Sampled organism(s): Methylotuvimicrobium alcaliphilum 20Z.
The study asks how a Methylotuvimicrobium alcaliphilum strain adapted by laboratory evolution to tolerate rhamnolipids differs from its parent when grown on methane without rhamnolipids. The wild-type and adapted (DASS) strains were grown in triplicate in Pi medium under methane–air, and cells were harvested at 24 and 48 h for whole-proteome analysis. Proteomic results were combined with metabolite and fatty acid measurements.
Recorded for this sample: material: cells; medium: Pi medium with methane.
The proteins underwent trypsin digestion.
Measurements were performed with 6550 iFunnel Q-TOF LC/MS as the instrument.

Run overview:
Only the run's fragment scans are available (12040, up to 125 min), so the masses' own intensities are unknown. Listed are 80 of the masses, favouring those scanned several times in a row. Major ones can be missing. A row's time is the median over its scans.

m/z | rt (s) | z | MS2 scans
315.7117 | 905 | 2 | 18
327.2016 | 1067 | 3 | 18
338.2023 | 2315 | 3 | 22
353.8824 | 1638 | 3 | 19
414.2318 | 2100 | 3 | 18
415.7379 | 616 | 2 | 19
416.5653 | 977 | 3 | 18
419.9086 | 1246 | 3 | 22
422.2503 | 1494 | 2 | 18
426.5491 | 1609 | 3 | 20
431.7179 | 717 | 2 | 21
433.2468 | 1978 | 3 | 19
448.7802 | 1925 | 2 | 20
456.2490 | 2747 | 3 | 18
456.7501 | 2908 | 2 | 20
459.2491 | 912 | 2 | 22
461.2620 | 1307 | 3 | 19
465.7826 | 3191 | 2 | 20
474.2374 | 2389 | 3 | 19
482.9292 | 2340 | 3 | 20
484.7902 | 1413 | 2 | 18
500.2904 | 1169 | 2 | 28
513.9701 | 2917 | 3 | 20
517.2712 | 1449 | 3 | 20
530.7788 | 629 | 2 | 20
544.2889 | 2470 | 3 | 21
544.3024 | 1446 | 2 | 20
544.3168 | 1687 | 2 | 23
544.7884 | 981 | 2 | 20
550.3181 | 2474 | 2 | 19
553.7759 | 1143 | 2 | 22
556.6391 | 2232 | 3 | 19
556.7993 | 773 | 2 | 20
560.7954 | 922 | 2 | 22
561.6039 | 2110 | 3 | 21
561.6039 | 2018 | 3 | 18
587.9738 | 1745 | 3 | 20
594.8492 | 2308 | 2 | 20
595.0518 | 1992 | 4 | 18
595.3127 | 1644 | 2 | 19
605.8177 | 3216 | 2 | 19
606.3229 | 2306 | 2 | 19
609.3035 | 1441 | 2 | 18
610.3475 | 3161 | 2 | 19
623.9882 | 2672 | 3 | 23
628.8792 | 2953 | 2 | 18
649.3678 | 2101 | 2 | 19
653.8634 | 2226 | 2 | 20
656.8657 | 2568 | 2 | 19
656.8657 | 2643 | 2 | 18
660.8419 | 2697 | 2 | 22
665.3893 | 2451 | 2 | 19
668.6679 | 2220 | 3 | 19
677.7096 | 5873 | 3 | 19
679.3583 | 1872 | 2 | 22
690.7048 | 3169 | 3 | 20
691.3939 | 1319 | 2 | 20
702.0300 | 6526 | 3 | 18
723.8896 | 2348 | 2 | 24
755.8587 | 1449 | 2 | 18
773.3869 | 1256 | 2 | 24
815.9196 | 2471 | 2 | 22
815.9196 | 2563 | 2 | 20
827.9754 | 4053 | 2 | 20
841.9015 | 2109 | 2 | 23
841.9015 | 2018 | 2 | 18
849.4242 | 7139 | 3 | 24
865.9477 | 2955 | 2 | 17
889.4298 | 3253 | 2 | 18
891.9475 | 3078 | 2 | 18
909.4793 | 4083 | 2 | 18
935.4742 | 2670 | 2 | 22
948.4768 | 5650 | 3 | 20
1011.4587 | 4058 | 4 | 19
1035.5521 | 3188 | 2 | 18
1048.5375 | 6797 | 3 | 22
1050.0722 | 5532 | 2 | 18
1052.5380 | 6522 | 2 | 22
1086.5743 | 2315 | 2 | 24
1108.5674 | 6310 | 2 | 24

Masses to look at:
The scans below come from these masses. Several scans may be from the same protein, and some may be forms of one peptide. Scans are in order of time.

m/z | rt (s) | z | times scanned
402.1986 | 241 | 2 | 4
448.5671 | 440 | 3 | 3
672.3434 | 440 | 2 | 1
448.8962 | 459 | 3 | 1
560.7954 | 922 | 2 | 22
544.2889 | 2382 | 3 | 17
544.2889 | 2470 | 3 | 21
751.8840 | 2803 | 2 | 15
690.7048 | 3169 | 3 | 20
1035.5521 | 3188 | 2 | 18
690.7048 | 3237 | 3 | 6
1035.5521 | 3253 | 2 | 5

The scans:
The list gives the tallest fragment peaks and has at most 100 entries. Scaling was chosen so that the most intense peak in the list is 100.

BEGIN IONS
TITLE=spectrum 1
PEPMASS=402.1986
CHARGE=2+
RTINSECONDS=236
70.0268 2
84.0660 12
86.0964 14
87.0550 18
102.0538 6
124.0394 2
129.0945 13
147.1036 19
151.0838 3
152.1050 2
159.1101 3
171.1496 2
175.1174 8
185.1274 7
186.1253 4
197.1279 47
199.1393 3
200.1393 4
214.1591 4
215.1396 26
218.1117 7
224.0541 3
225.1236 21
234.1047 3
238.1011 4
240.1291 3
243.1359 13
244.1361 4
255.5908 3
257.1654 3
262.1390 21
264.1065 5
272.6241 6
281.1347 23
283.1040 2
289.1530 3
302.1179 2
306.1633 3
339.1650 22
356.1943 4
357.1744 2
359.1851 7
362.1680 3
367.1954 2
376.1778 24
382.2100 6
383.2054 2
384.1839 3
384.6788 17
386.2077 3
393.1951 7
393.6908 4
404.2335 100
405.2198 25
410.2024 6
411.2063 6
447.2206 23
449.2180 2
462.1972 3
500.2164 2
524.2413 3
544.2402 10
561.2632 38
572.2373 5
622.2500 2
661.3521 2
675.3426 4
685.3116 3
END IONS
Peak assignments:
- y2, 262.1390
- y3, 376.1778
- y4, 447.2206
- y5, 561.2632
- y5++, 281.1347
- b2, 243.1359
- b3, 357.1744
- y5-NH3, 544.2402
- y5-NH3++, 272.6241
- b2-H2O, 225.1236
- b3-H2O, 339.1650
- b4-H2O, 410.2024
- b5-H2O, 524.2413
- a1, 102.0538
- a2, 215.1396
- precursor-H2O++, 393.1951
- precursor-NH3++, 393.6908
- imm(L/I), 86.0964
- imm(N), 87.0550
Suggested sequence: EINANDK - high

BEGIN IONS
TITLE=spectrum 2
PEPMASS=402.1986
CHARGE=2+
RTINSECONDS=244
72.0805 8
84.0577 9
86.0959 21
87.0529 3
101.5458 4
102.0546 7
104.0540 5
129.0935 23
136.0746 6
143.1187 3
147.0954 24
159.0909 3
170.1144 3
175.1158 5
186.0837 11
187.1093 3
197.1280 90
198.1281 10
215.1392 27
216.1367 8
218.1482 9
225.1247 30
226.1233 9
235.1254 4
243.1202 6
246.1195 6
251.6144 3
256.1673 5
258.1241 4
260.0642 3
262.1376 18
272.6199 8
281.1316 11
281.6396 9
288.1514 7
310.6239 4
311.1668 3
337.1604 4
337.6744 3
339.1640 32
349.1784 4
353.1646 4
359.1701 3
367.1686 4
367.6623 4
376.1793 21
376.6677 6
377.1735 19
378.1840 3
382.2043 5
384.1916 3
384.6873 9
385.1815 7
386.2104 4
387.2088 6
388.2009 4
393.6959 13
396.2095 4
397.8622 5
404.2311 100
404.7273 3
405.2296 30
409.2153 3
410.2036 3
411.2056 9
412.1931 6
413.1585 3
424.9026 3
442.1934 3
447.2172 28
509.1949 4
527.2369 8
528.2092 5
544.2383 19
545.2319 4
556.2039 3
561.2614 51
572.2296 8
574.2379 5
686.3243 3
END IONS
The same precursor as scan 1 and at about the same time. The peaks in common include scan 1's y2, y3, y4, y5 and y5++.
Peak assignments:
- y2, 262.1376
- y3, 376.1793
- y4, 447.2172
- y5, 561.2614
- y5++, 281.1316
- y6++, 337.6744
- y5-NH3, 544.2383
- y5-NH3++, 272.6199
- b2-H2O, 225.1247
- b3-H2O, 339.1640
- b4-H2O, 410.2036
- a1, 102.0546
- a2, 215.1392
- imm(L/I), 86.0959
Suggested sequence: EINANDK - very high

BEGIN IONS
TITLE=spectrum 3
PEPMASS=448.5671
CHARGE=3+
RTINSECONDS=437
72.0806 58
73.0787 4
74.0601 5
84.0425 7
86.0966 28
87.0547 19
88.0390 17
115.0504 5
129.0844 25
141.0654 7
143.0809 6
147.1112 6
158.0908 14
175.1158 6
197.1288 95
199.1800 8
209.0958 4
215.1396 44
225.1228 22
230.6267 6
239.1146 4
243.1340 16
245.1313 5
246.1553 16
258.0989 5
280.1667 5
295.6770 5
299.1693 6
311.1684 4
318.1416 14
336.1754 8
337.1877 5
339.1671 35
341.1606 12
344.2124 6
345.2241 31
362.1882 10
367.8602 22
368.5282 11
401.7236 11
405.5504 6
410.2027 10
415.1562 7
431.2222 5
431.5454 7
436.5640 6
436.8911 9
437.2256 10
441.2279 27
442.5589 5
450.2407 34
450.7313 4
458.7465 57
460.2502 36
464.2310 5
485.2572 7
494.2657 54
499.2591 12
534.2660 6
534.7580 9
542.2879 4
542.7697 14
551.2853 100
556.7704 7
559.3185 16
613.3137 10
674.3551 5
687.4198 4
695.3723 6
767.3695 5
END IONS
Peak assignments:
- y1, 175.1158
- y2, 246.1553
- y3, 345.2241
- y4, 460.2502
- y4++, 230.6267
- y5, 559.3185
- y5++, 280.1667
- y6, 687.4198
- y6++, 344.2124
- y7++, 401.7236
- y8++, 458.7465
- y9++, 494.2657
- y10++, 551.2853
- y10+++, 367.8602
- b2, 243.1340
- y1-NH3, 158.0908
- y5-NH3, 542.2879
- y9-H2O++, 485.2572
- y10-NH3++, 542.7697
- b2-H2O, 225.1228
- b3-H2O, 339.1671
- b4-H2O, 410.2027
- b7-H2O, 767.3695
- a2, 215.1396
- precursor-H2O+++, 442.5589
- internal INA, 299.1693
- internal NAND, 415.1562
- imm(V), 72.0806
- imm(L/I), 86.0966
- imm(N), 87.0547
- imm(D), 88.0390
Suggested sequence: EINANDKVDVAR - very high

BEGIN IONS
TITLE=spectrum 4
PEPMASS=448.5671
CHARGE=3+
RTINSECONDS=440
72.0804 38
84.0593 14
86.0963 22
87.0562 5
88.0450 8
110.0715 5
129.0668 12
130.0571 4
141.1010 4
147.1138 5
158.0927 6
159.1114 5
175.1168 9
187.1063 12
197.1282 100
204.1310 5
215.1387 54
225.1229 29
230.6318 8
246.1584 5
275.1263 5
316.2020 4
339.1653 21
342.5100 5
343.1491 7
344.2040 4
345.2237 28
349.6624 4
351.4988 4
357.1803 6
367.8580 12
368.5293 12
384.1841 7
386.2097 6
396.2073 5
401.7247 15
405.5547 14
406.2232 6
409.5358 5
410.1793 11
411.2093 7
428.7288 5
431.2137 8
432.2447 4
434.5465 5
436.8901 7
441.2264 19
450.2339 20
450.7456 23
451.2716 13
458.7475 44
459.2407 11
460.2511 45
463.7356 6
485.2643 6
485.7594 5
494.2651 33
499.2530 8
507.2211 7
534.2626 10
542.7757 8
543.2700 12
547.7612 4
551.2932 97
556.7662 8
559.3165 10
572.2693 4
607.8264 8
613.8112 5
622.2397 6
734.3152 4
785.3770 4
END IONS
Same precursor as scan 3 and at about the same time. The peaks in common include scan 3's y4, y4++, y5, y7++, y8++, y9++, y10++ and y10+++.
Peak assignments:
- y1, 175.1168
- y2, 246.1584
- y3, 345.2237
- y4, 460.2511
- y4++, 230.6318
- y5, 559.3165
- y7++, 401.7247
- y8++, 458.7475
- y9++, 494.2651
- y10++, 551.2932
- y10+++, 367.8580
- y11++, 607.8264
- y11+++, 405.5547
- b3, 357.1803
- b7, 785.3770
- y1-NH3, 158.0927
- y8-NH3++, 450.2339
- y9-H2O++, 485.2643
- y9-NH3++, 485.7594
- y10-NH3++, 542.7757
- b2-H2O, 225.1229
- b3-H2O, 339.1653
- b7-H2O++, 384.1841
- a2, 215.1387
- imm(V), 72.0804
- imm(L/I), 86.0963
- imm(N), 87.0562
Suggested sequence: EINANDKVDVAR - very high

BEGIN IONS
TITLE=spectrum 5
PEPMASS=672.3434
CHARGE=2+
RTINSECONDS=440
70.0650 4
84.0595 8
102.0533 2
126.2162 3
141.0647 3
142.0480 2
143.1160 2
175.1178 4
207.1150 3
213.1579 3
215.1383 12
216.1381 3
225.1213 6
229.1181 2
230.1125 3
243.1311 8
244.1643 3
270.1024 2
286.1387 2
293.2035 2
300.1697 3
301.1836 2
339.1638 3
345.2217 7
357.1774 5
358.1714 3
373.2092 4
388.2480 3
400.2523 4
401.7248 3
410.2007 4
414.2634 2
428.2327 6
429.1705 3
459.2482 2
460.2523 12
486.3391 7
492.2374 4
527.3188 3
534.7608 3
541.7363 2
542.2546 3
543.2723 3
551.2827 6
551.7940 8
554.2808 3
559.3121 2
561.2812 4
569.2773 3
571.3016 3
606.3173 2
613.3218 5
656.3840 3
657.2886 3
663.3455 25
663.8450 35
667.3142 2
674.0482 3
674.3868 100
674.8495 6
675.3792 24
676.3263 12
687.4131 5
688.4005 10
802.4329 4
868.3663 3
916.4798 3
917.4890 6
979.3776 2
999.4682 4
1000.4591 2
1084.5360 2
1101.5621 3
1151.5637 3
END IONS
Same neutral mass as scan 3, in a different charge state and at about the same time. Shared peaks include scan 3's b2, y1, y3, y4, y5, y6, y7++ and y10++.
Peak assignments:
- y1, 175.1178
- y3, 345.2217
- y4, 460.2523
- y5, 559.3121
- y6, 687.4131
- y7, 802.4329
- y7++, 401.7248
- y8, 916.4798
- y10, 1101.5621
- y10++, 551.2827
- b2, 243.1311
- b3, 357.1774
- b5, 542.2546
- b6, 657.2886
- b9, 999.4682
- y10-NH3, 1084.5360
- b2-H2O, 225.1213
- b3-H2O, 339.1638
- b4-H2O, 410.2007
- b11-H2O, 1151.5637
- a1, 102.0533
- a2, 215.1383
- precursor-H2O++, 663.3455
- precursor-NH3++, 663.8450
- internal DVA, 286.1387
- internal NDK, 358.1714
Suggested sequence: EINANDKVDVAR - very high

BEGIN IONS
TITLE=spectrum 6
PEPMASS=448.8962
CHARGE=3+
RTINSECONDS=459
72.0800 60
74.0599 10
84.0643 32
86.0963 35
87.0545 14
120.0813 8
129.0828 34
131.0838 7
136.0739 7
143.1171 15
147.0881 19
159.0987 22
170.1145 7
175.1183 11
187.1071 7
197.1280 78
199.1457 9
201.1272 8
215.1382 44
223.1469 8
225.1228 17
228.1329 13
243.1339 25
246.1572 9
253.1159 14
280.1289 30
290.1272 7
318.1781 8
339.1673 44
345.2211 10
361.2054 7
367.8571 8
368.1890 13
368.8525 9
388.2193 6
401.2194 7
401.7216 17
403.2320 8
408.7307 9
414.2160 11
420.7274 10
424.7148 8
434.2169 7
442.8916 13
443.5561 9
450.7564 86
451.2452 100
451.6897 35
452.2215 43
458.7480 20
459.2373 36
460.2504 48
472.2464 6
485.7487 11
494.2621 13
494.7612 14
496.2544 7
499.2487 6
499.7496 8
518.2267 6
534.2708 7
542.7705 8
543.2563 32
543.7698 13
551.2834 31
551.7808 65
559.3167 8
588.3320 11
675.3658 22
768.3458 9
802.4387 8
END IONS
Against scan 3, this peptide measures about 0.99 Da heavier. Recurring here: that scan's b2, y1, y2, y3, y4, y5 and y7++. Moved by the same mass, divided by the ion's charge: that scan's y8++ to 459.2373, y9++ to 494.7612, y10++ to 551.7808, y10+++ to 368.1890.
Peak assignments:
- y1, 175.1183
- y2, 246.1572
- y3, 345.2211
- y4, 460.2504
- y5, 559.3167
- y7, 802.4387
- y7++, 401.7216
- y8++, 459.2373
- y9++, 494.7612
- y10++, 551.7808
- y10+++, 368.1890
- b2, 243.1339
- y9-H2O++, 485.7487
- y10-H2O++, 542.7705
- y10-NH3++, 543.2563
- b2-H2O, 225.1228
- b3-H2O, 339.1673
- b7-H2O, 768.3458
- b8-H2O++, 434.2169
- a2, 215.1382
- precursor-H2O+++, 442.8916
- imm(V), 72.0800
- imm(L/I), 86.0963
- imm(N), 87.0545
Suggested sequence: EINAN[+0.9840]DKVDVAR - moderate; else EIN[+0.9840]ANDKVDVAR - very low; else EINANDKVDVAR picked at isotope +1 - very low

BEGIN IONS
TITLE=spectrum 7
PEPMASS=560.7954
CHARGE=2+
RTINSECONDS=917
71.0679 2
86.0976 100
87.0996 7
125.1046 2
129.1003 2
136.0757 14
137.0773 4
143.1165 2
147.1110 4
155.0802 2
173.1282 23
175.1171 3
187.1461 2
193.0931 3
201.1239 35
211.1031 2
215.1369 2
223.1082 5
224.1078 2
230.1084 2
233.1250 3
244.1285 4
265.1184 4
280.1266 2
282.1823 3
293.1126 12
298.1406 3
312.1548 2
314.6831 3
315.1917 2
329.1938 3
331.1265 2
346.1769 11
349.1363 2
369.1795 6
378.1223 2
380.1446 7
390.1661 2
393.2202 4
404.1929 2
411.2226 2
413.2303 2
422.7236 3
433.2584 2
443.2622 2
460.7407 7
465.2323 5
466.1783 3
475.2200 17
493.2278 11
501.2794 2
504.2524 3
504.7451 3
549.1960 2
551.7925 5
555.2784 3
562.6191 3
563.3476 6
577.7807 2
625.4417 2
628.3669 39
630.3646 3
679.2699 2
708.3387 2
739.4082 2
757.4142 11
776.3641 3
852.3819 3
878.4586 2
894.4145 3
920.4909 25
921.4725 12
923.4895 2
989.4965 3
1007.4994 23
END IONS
Peak assignments:
- y1, 147.1110
- y6, 628.3669
- y6++, 314.6831
- y7, 757.4142
- y8++, 460.7407
- y9, 1007.4994
- y9++, 504.2524
- b2, 201.1239
- b4, 493.2278
- y1-H2O, 129.1003
- y7-H2O, 739.4082
- y9-H2O, 989.4965
- b3-H2O, 346.1769
- b4-H2O, 475.2200
- a2, 173.1282
- a4, 465.2323
- precursor-H2O++, 551.7925
- internal YE-CO, 265.1184
- internal EPA-H2O, 280.1266
- internal YE, 293.1126
- internal EPA, 298.1406
- internal SYE, 380.1446
- internal YEP, 390.1661
- imm(L/I), 86.0976
- imm(Y), 136.0757
- imm(L/I) isotope, 87.0996
- imm(Y) isotope, 137.0773
Suggested sequence: ISYEPAEAIK - very high

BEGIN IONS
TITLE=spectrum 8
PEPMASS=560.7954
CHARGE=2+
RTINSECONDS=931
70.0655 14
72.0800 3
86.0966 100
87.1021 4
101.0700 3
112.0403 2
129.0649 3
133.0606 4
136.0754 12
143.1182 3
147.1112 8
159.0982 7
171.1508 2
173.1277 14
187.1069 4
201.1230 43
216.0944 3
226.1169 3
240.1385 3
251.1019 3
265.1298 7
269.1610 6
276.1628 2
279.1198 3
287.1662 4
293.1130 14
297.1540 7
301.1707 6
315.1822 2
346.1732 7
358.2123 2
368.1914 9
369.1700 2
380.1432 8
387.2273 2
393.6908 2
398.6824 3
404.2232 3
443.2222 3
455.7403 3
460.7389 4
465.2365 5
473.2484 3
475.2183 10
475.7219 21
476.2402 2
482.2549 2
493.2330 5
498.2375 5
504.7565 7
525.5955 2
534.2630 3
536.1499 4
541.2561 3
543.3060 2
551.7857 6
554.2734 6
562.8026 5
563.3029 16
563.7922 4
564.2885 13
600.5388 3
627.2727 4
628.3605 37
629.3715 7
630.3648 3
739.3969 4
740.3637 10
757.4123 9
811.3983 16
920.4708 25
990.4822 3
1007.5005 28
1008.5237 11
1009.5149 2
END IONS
The same precursor as scan 7 and at about the same time. Shared peaks include scan 7's b2, b4, y1, y6, y7, y8++ and y9.
Peak assignments:
- y1, 147.1112
- y6, 628.3605
- y7, 757.4123
- y8, 920.4708
- y8++, 460.7389
- y9, 1007.5005
- b2, 201.1230
- b4, 493.2330
- y7-H2O, 739.3969
- y9-NH3, 990.4822
- b3-H2O, 346.1732
- b4-H2O, 475.2183
- a2, 173.1277
- a4, 465.2365
- precursor-H2O++, 551.7857
- internal SY, 251.1019
- internal YE, 293.1130
- internal SYE, 380.1432
- imm(P), 70.0655
- imm(L/I), 86.0966
- imm(Y), 136.0754
Suggested sequence: ISYEPAEAIK - very high

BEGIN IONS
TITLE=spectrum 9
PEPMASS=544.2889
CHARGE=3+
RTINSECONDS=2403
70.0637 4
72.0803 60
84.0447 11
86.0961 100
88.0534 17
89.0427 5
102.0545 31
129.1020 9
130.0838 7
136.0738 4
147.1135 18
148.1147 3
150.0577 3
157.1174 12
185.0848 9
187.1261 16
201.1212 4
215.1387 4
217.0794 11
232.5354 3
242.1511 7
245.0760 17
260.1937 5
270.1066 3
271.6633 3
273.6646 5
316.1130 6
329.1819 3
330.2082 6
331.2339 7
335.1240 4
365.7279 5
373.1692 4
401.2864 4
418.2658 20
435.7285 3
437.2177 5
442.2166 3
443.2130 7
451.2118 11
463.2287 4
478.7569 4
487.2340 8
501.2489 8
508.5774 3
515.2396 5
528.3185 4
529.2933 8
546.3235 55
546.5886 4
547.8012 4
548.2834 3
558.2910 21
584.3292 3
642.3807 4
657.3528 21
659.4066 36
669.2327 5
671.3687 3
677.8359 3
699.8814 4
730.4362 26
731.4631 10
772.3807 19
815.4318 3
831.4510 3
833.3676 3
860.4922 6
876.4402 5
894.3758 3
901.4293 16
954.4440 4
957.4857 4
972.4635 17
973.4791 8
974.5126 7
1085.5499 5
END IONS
Peak assignments:
- y1, 147.1135
- y2, 260.1937
- y3, 331.2339
- y4, 418.2658
- y5, 546.3235
- y5++, 273.6646
- y6, 659.4066
- y6++, 330.2082
- y7, 730.4362
- y7++, 365.7279
- y9, 974.5126
- b6, 558.2910
- b7, 657.3528
- b7++, 329.1819
- b8, 772.3807
- b9, 901.4293
- b9++, 451.2118
- b10, 972.4635
- b11, 1085.5499
- y1-H2O, 129.1020
- y1-NH3, 130.0838
- y4-NH3++, 201.1212
- y5-H2O, 528.3185
- y5-NH3, 529.2933
- y6-NH3, 642.3807
- y9-NH3, 957.4857
- y9-H2O++, 478.7569
- b9-H2O++, 442.2166
- b10-H2O, 954.4440
- b14-NH3++, 677.8359
- internal LQ, 242.1511
- internal DE, 245.0760
- internal DEA, 316.1130
- internal GSLD, 373.1692
- imm(V), 72.0803
- imm(E-H2O), 84.0447
- imm(L/I), 86.0961
- imm(E), 102.0545
- y1 isotope, 148.1147
Suggested sequence: KGSLDGVDEALQSALK - very high

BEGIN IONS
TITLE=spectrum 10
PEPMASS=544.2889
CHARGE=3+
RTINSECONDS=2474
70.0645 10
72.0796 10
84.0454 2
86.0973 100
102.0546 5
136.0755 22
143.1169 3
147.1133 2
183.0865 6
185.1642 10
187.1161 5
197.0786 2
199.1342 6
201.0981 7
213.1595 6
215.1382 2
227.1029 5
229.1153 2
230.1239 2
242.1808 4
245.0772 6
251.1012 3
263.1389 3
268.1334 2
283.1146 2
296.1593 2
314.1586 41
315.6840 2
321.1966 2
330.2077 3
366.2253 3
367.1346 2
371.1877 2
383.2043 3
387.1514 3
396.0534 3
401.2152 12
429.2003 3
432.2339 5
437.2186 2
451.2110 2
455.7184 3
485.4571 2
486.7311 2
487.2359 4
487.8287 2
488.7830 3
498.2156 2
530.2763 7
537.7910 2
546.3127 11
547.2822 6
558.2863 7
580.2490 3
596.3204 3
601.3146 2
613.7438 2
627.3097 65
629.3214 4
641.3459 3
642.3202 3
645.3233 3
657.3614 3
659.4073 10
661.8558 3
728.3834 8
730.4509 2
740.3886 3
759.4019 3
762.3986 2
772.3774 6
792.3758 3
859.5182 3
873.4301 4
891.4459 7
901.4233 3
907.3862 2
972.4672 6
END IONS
Same precursor as scan 9. The peaks in common include scan 9's b8, b9, b9++, b10, y1, y6, y6++ and y7.
Peak assignments:
- y1, 147.1133
- y6, 659.4073
- y6++, 330.2077
- y7, 730.4509
- b6, 558.2863
- b7, 657.3614
- b8, 772.3774
- b9, 901.4233
- b9++, 451.2110
- b10, 972.4672
- b10++, 486.7311
- y6-H2O++, 321.1966
- b13-NH3++, 642.3202
- a9, 873.4301
- internal DGVD, 387.1514
- internal DEAL, 429.2003
- imm(V), 72.0796
- imm(E-H2O), 84.0454
- imm(L/I), 86.0973
- imm(E), 102.0546
Suggested sequence: KGSLDGVDEALQSALK - high

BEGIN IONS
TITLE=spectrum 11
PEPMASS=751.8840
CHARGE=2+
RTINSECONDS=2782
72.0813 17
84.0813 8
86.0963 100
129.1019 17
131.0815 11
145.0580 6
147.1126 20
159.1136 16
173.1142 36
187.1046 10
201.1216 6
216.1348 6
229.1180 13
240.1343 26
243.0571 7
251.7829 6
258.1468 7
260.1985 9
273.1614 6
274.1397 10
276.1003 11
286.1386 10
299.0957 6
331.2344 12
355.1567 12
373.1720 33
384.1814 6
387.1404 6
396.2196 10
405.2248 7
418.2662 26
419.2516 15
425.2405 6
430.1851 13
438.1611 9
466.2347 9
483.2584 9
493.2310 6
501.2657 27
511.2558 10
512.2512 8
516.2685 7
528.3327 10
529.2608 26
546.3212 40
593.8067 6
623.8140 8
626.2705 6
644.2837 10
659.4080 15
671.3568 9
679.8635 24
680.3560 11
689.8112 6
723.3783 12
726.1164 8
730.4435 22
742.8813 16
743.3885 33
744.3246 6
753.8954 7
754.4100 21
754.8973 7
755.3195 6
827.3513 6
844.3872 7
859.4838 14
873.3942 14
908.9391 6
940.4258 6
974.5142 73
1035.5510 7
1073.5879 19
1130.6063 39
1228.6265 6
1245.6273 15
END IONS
Compared with scan 9, the neutral mass is about 128.09 Da lighter. Recurring here: that scan's y1, y2, y3, y4, y5, y6, y7 and y9. Moved by the same mass: scan 9's b7 to 529.2608 (b6 here), b8 to 644.2837 (b7 here).
Peak assignments:
- y1, 147.1126
- y2, 260.1985
- y3, 331.2344
- y4, 418.2662
- y5, 546.3212
- y6, 659.4080
- y7, 730.4435
- y8, 859.4838
- y9, 974.5142
- y10, 1073.5879
- y11, 1130.6063
- y12, 1245.6273
- y13++, 679.8635
- y14++, 723.3783
- b2, 145.0580
- b3, 258.1468
- b4, 373.1720
- b5, 430.1851
- b6, 529.2608
- b7, 644.2837
- y1-H2O, 129.1019
- y13-NH3++, 671.3568
- b3-H2O, 240.1343
- b4-H2O, 355.1567
- b6-H2O, 511.2558
- b7-H2O, 626.2705
- b8-H2O, 755.3195
- a6, 501.2657
- precursor-H2O++, 742.8813
- internal SL, 201.1216
- internal LD, 229.1180
- internal LDG, 286.1386
- imm(V), 72.0813
- imm(K-NH3), 84.0813
- imm(L/I), 86.0963
Suggested sequence: GSLDGVDEALQSALK - very high

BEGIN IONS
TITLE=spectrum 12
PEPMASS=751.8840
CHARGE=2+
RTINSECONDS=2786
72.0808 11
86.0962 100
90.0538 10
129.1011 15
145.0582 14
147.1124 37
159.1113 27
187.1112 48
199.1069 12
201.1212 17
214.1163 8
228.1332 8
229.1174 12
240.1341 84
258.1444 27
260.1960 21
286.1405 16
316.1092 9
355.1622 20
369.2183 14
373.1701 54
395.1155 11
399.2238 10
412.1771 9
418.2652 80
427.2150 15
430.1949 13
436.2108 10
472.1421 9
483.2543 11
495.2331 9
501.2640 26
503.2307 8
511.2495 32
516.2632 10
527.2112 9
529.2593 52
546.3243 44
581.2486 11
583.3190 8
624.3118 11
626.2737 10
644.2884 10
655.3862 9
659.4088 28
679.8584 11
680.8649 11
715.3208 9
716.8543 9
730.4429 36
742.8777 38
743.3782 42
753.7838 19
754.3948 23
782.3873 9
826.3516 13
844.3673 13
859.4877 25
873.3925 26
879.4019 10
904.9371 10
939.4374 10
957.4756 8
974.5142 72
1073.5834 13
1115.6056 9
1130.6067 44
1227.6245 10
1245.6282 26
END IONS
Same precursor as scan 11 and at about the same time. Recurring here: scan 11's y6, y7, y8, y9, y10, y11, y12 and y13++.
Peak assignments:
- y1, 147.1124
- y2, 260.1960
- y4, 418.2652
- y5, 546.3243
- y6, 659.4088
- y7, 730.4429
- y8, 859.4877
- y9, 974.5142
- y10, 1073.5834
- y11, 1130.6067
- y12, 1245.6282
- y13++, 679.8584
- b2, 145.0582
- b3, 258.1444
- b4, 373.1701
- b5, 430.1949
- b6, 529.2593
- b7, 644.2884
- b9, 844.3673
- y1-H2O, 129.1011
- y12-H2O, 1227.6245
- b3-H2O, 240.1341
- b4-H2O, 355.1622
- b5-H2O, 412.1771
- b6-H2O, 511.2495
- b7-H2O, 626.2737
- b9-H2O, 826.3516
- b10-H2O, 939.4374
- a6, 501.2640
- precursor-H2O++, 742.8777
- precursor-NH3++, 743.3782
- internal SL, 201.1212
- internal LD, 229.1174
- internal LDG, 286.1405
- imm(V), 72.0808
- imm(L/I), 86.0962
Suggested sequence: GSLDGVDEALQSALK - very high

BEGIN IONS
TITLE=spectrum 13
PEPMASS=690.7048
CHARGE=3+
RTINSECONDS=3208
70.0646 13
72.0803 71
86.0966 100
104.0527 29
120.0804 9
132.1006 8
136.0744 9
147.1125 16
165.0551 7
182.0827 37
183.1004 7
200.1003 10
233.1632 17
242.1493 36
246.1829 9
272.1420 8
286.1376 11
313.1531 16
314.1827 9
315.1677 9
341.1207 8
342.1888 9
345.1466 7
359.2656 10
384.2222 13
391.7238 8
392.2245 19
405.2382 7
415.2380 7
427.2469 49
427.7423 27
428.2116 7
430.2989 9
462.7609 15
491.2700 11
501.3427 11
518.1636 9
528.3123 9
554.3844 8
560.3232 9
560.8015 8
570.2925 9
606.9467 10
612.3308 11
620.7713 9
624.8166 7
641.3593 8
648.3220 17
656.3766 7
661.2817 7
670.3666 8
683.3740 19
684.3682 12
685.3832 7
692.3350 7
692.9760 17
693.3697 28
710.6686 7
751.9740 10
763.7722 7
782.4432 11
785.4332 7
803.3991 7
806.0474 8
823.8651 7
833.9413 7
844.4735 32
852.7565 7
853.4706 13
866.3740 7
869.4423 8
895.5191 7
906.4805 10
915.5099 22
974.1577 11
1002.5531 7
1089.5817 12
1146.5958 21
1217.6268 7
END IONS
Peak assignments:
- y1, 147.1125
- y2, 246.1829
- y3, 359.2656
- y4, 430.2989
- y5, 501.3427
- y8, 844.4735
- y9, 915.5099
- y10, 1002.5531
- y11, 1089.5817
- y12, 1146.5958
- y13, 1217.6268
- b2, 242.1493
- b4, 384.2222
- b6, 612.3308
- b7, 683.3740
- b8, 782.4432
- b9, 853.4706
- y15-H2O++, 685.3832
- y20-NH3++, 906.4805
- internal QA, 200.1003
- internal DAV, 286.1376
- imm(V), 72.0803
- imm(L/I), 86.0966
Suggested sequence: IQAAIDAVAAGSSADEVAALVK - very high

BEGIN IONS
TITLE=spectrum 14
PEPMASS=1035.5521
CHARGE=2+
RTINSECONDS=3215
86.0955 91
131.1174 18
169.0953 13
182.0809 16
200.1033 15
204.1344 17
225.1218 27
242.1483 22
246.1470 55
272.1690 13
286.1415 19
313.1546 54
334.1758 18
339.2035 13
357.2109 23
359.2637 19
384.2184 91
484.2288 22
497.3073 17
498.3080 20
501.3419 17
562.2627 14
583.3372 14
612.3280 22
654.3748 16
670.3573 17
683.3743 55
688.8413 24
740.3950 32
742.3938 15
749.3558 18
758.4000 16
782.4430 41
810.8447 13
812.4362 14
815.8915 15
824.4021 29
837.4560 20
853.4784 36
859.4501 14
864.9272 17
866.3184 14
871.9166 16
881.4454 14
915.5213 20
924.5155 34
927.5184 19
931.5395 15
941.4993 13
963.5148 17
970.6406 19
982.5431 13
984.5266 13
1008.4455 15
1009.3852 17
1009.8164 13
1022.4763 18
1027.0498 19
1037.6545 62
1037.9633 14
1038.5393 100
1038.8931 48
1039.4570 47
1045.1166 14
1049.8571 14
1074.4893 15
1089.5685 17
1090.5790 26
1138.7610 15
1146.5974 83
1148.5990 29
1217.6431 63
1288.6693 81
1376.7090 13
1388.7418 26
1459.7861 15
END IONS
The same neutral mass as scan 13, in a different charge state and at about the same time. The peaks in common include scan 13's b8, b9, y3, y5, y9, y11, y12 and y13.
Peak assignments:
- y3, 359.2637
- y5, 501.3419
- y9, 915.5213
- y11, 1089.5685
- y12, 1146.5974
- y13, 1217.6431
- y14, 1288.6693
- b2, 242.1483
- b4, 384.2184
- b5, 497.3073
- b6, 612.3280
- b7, 683.3743
- b8, 782.4430
- b9, 853.4784
- b10, 924.5155
- y10-H2O, 984.5266
- b2-NH3, 225.1218
- b11-H2O, 963.5148
- precursor-NH3++, 1027.0498
- internal AAG, 200.1033
- internal DAV, 286.1415
- imm(L/I), 86.0955
Suggested sequence: IQAAIDAVAAGSSADEVAALVK - very high

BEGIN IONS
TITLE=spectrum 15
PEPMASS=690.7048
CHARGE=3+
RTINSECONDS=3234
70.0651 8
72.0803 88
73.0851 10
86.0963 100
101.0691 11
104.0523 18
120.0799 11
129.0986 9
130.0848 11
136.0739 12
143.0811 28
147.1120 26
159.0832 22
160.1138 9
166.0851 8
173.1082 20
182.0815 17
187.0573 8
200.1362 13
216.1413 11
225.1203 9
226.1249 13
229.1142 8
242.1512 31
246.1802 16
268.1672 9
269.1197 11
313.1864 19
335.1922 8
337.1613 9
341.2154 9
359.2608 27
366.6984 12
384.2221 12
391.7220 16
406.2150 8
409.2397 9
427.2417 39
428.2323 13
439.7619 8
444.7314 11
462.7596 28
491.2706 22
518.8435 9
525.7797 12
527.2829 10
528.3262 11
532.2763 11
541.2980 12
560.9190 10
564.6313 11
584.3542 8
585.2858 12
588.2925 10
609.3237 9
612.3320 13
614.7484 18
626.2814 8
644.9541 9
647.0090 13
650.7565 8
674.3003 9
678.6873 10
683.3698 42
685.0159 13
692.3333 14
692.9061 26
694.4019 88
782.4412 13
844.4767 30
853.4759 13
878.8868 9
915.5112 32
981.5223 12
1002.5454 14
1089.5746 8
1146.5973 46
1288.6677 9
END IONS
Same precursor as scan 13 and at about the same time. Shared peaks include scan 13's y1, y2, y3, y8, y9, y10, y11 and y12.
Peak assignments:
- y1, 147.1120
- y2, 246.1802
- y3, 359.2608
- y8, 844.4767
- y9, 915.5112
- y10, 1002.5454
- y11, 1089.5746
- y12, 1146.5973
- y13++, 609.3237
- y14, 1288.6677
- b2, 242.1512
- b3, 313.1864
- b4, 384.2221
- b6, 612.3320
- b7, 683.3698
- b8, 782.4412
- b9, 853.4759
- b11, 981.5223
- y1-NH3, 130.0848
- b2-NH3, 225.1203
- internal AA, 143.0811
- imm(V), 72.0803
- imm(L/I), 86.0963
- imm(Q), 101.0691
- imm(V) isotope, 73.0851
Suggested sequence: IQAAIDAVAAGSSADEVAALVK - very high

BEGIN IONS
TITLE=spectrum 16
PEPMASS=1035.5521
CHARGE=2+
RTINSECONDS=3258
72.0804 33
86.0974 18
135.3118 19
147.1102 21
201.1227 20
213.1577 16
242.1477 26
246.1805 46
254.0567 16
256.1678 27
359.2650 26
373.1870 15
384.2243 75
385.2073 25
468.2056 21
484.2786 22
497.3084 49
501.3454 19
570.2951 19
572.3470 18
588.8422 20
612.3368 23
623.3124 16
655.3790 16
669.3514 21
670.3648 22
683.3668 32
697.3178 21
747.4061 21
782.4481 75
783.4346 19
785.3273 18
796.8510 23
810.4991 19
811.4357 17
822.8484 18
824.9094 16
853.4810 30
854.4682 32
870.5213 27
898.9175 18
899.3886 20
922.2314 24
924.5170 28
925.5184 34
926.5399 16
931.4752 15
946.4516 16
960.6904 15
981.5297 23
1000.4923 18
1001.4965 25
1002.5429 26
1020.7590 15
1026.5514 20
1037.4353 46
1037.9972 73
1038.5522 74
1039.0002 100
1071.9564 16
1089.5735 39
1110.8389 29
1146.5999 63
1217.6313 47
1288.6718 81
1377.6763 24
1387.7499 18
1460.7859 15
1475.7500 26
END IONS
The same precursor as scan 14. Shared peaks include scan 14's b9, b10, y3, y5, y11, y12, y13 and y14.
Peak assignments:
- y1, 147.1102
- y2, 246.1805
- y3, 359.2650
- y5, 501.3454
- y10, 1002.5429
- y11, 1089.5735
- y12, 1146.5999
- y13, 1217.6313
- y14, 1288.6718
- y15, 1387.7499
- b2, 242.1477
- b4, 384.2243
- b5, 497.3084
- b6, 612.3368
- b7, 683.3668
- b8, 782.4481
- b9, 853.4810
- b10, 924.5170
- b11, 981.5297
- a7, 655.3790
- precursor-H2O++, 1026.5514
- internal LV, 213.1577
- internal AAI, 256.1678
- imm(V), 72.0804
- imm(L/I), 86.0974
Suggested sequence: IQAAIDAVAAGSSADEVAALVK - very high

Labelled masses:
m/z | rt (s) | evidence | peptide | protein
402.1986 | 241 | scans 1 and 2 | EINANDK | Uncharacterized protein (G4T1E2)
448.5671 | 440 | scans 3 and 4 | EINANDKVDVAR | Uncharacterized protein (G4T1E2)
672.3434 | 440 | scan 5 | EINANDKVDVAR | Uncharacterized protein (G4T1E2)
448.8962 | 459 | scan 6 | EINAN[+0.9840]DKVDVAR (modification uncertain) | Uncharacterized protein (G4T1E2)
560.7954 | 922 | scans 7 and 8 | ISYEPAEAIK | Uncharacterized protein (G4T1E2)
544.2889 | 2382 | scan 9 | KGSLDGVDEALQSALK | Uncharacterized protein (G4T1E2)
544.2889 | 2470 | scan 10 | KGSLDGVDEALQSALK | Uncharacterized protein (G4T1E2)
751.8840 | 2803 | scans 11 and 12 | GSLDGVDEALQSALK | Uncharacterized protein (G4T1E2)
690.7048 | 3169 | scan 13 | IQAAIDAVAAGSSADEVAALVK | Uncharacterized protein (G4T1E2)
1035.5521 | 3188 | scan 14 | IQAAIDAVAAGSSADEVAALVK | Uncharacterized protein (G4T1E2)
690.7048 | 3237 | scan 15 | IQAAIDAVAAGSSADEVAALVK | Uncharacterized protein (G4T1E2)
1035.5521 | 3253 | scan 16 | IQAAIDAVAAGSSADEVAALVK | Uncharacterized protein (G4T1E2)

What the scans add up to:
- Scans 1, 2, 3, 4, 5, 6, 7, 8, 9, 10, 11, 12, 13, 14, 15 and 16: 6 peptides of Uncharacterized protein (MEALZ_4035, G4T1E2). These scans cover residues 33-42, 48-69, 77-88 and 104-119 of its 128 residues.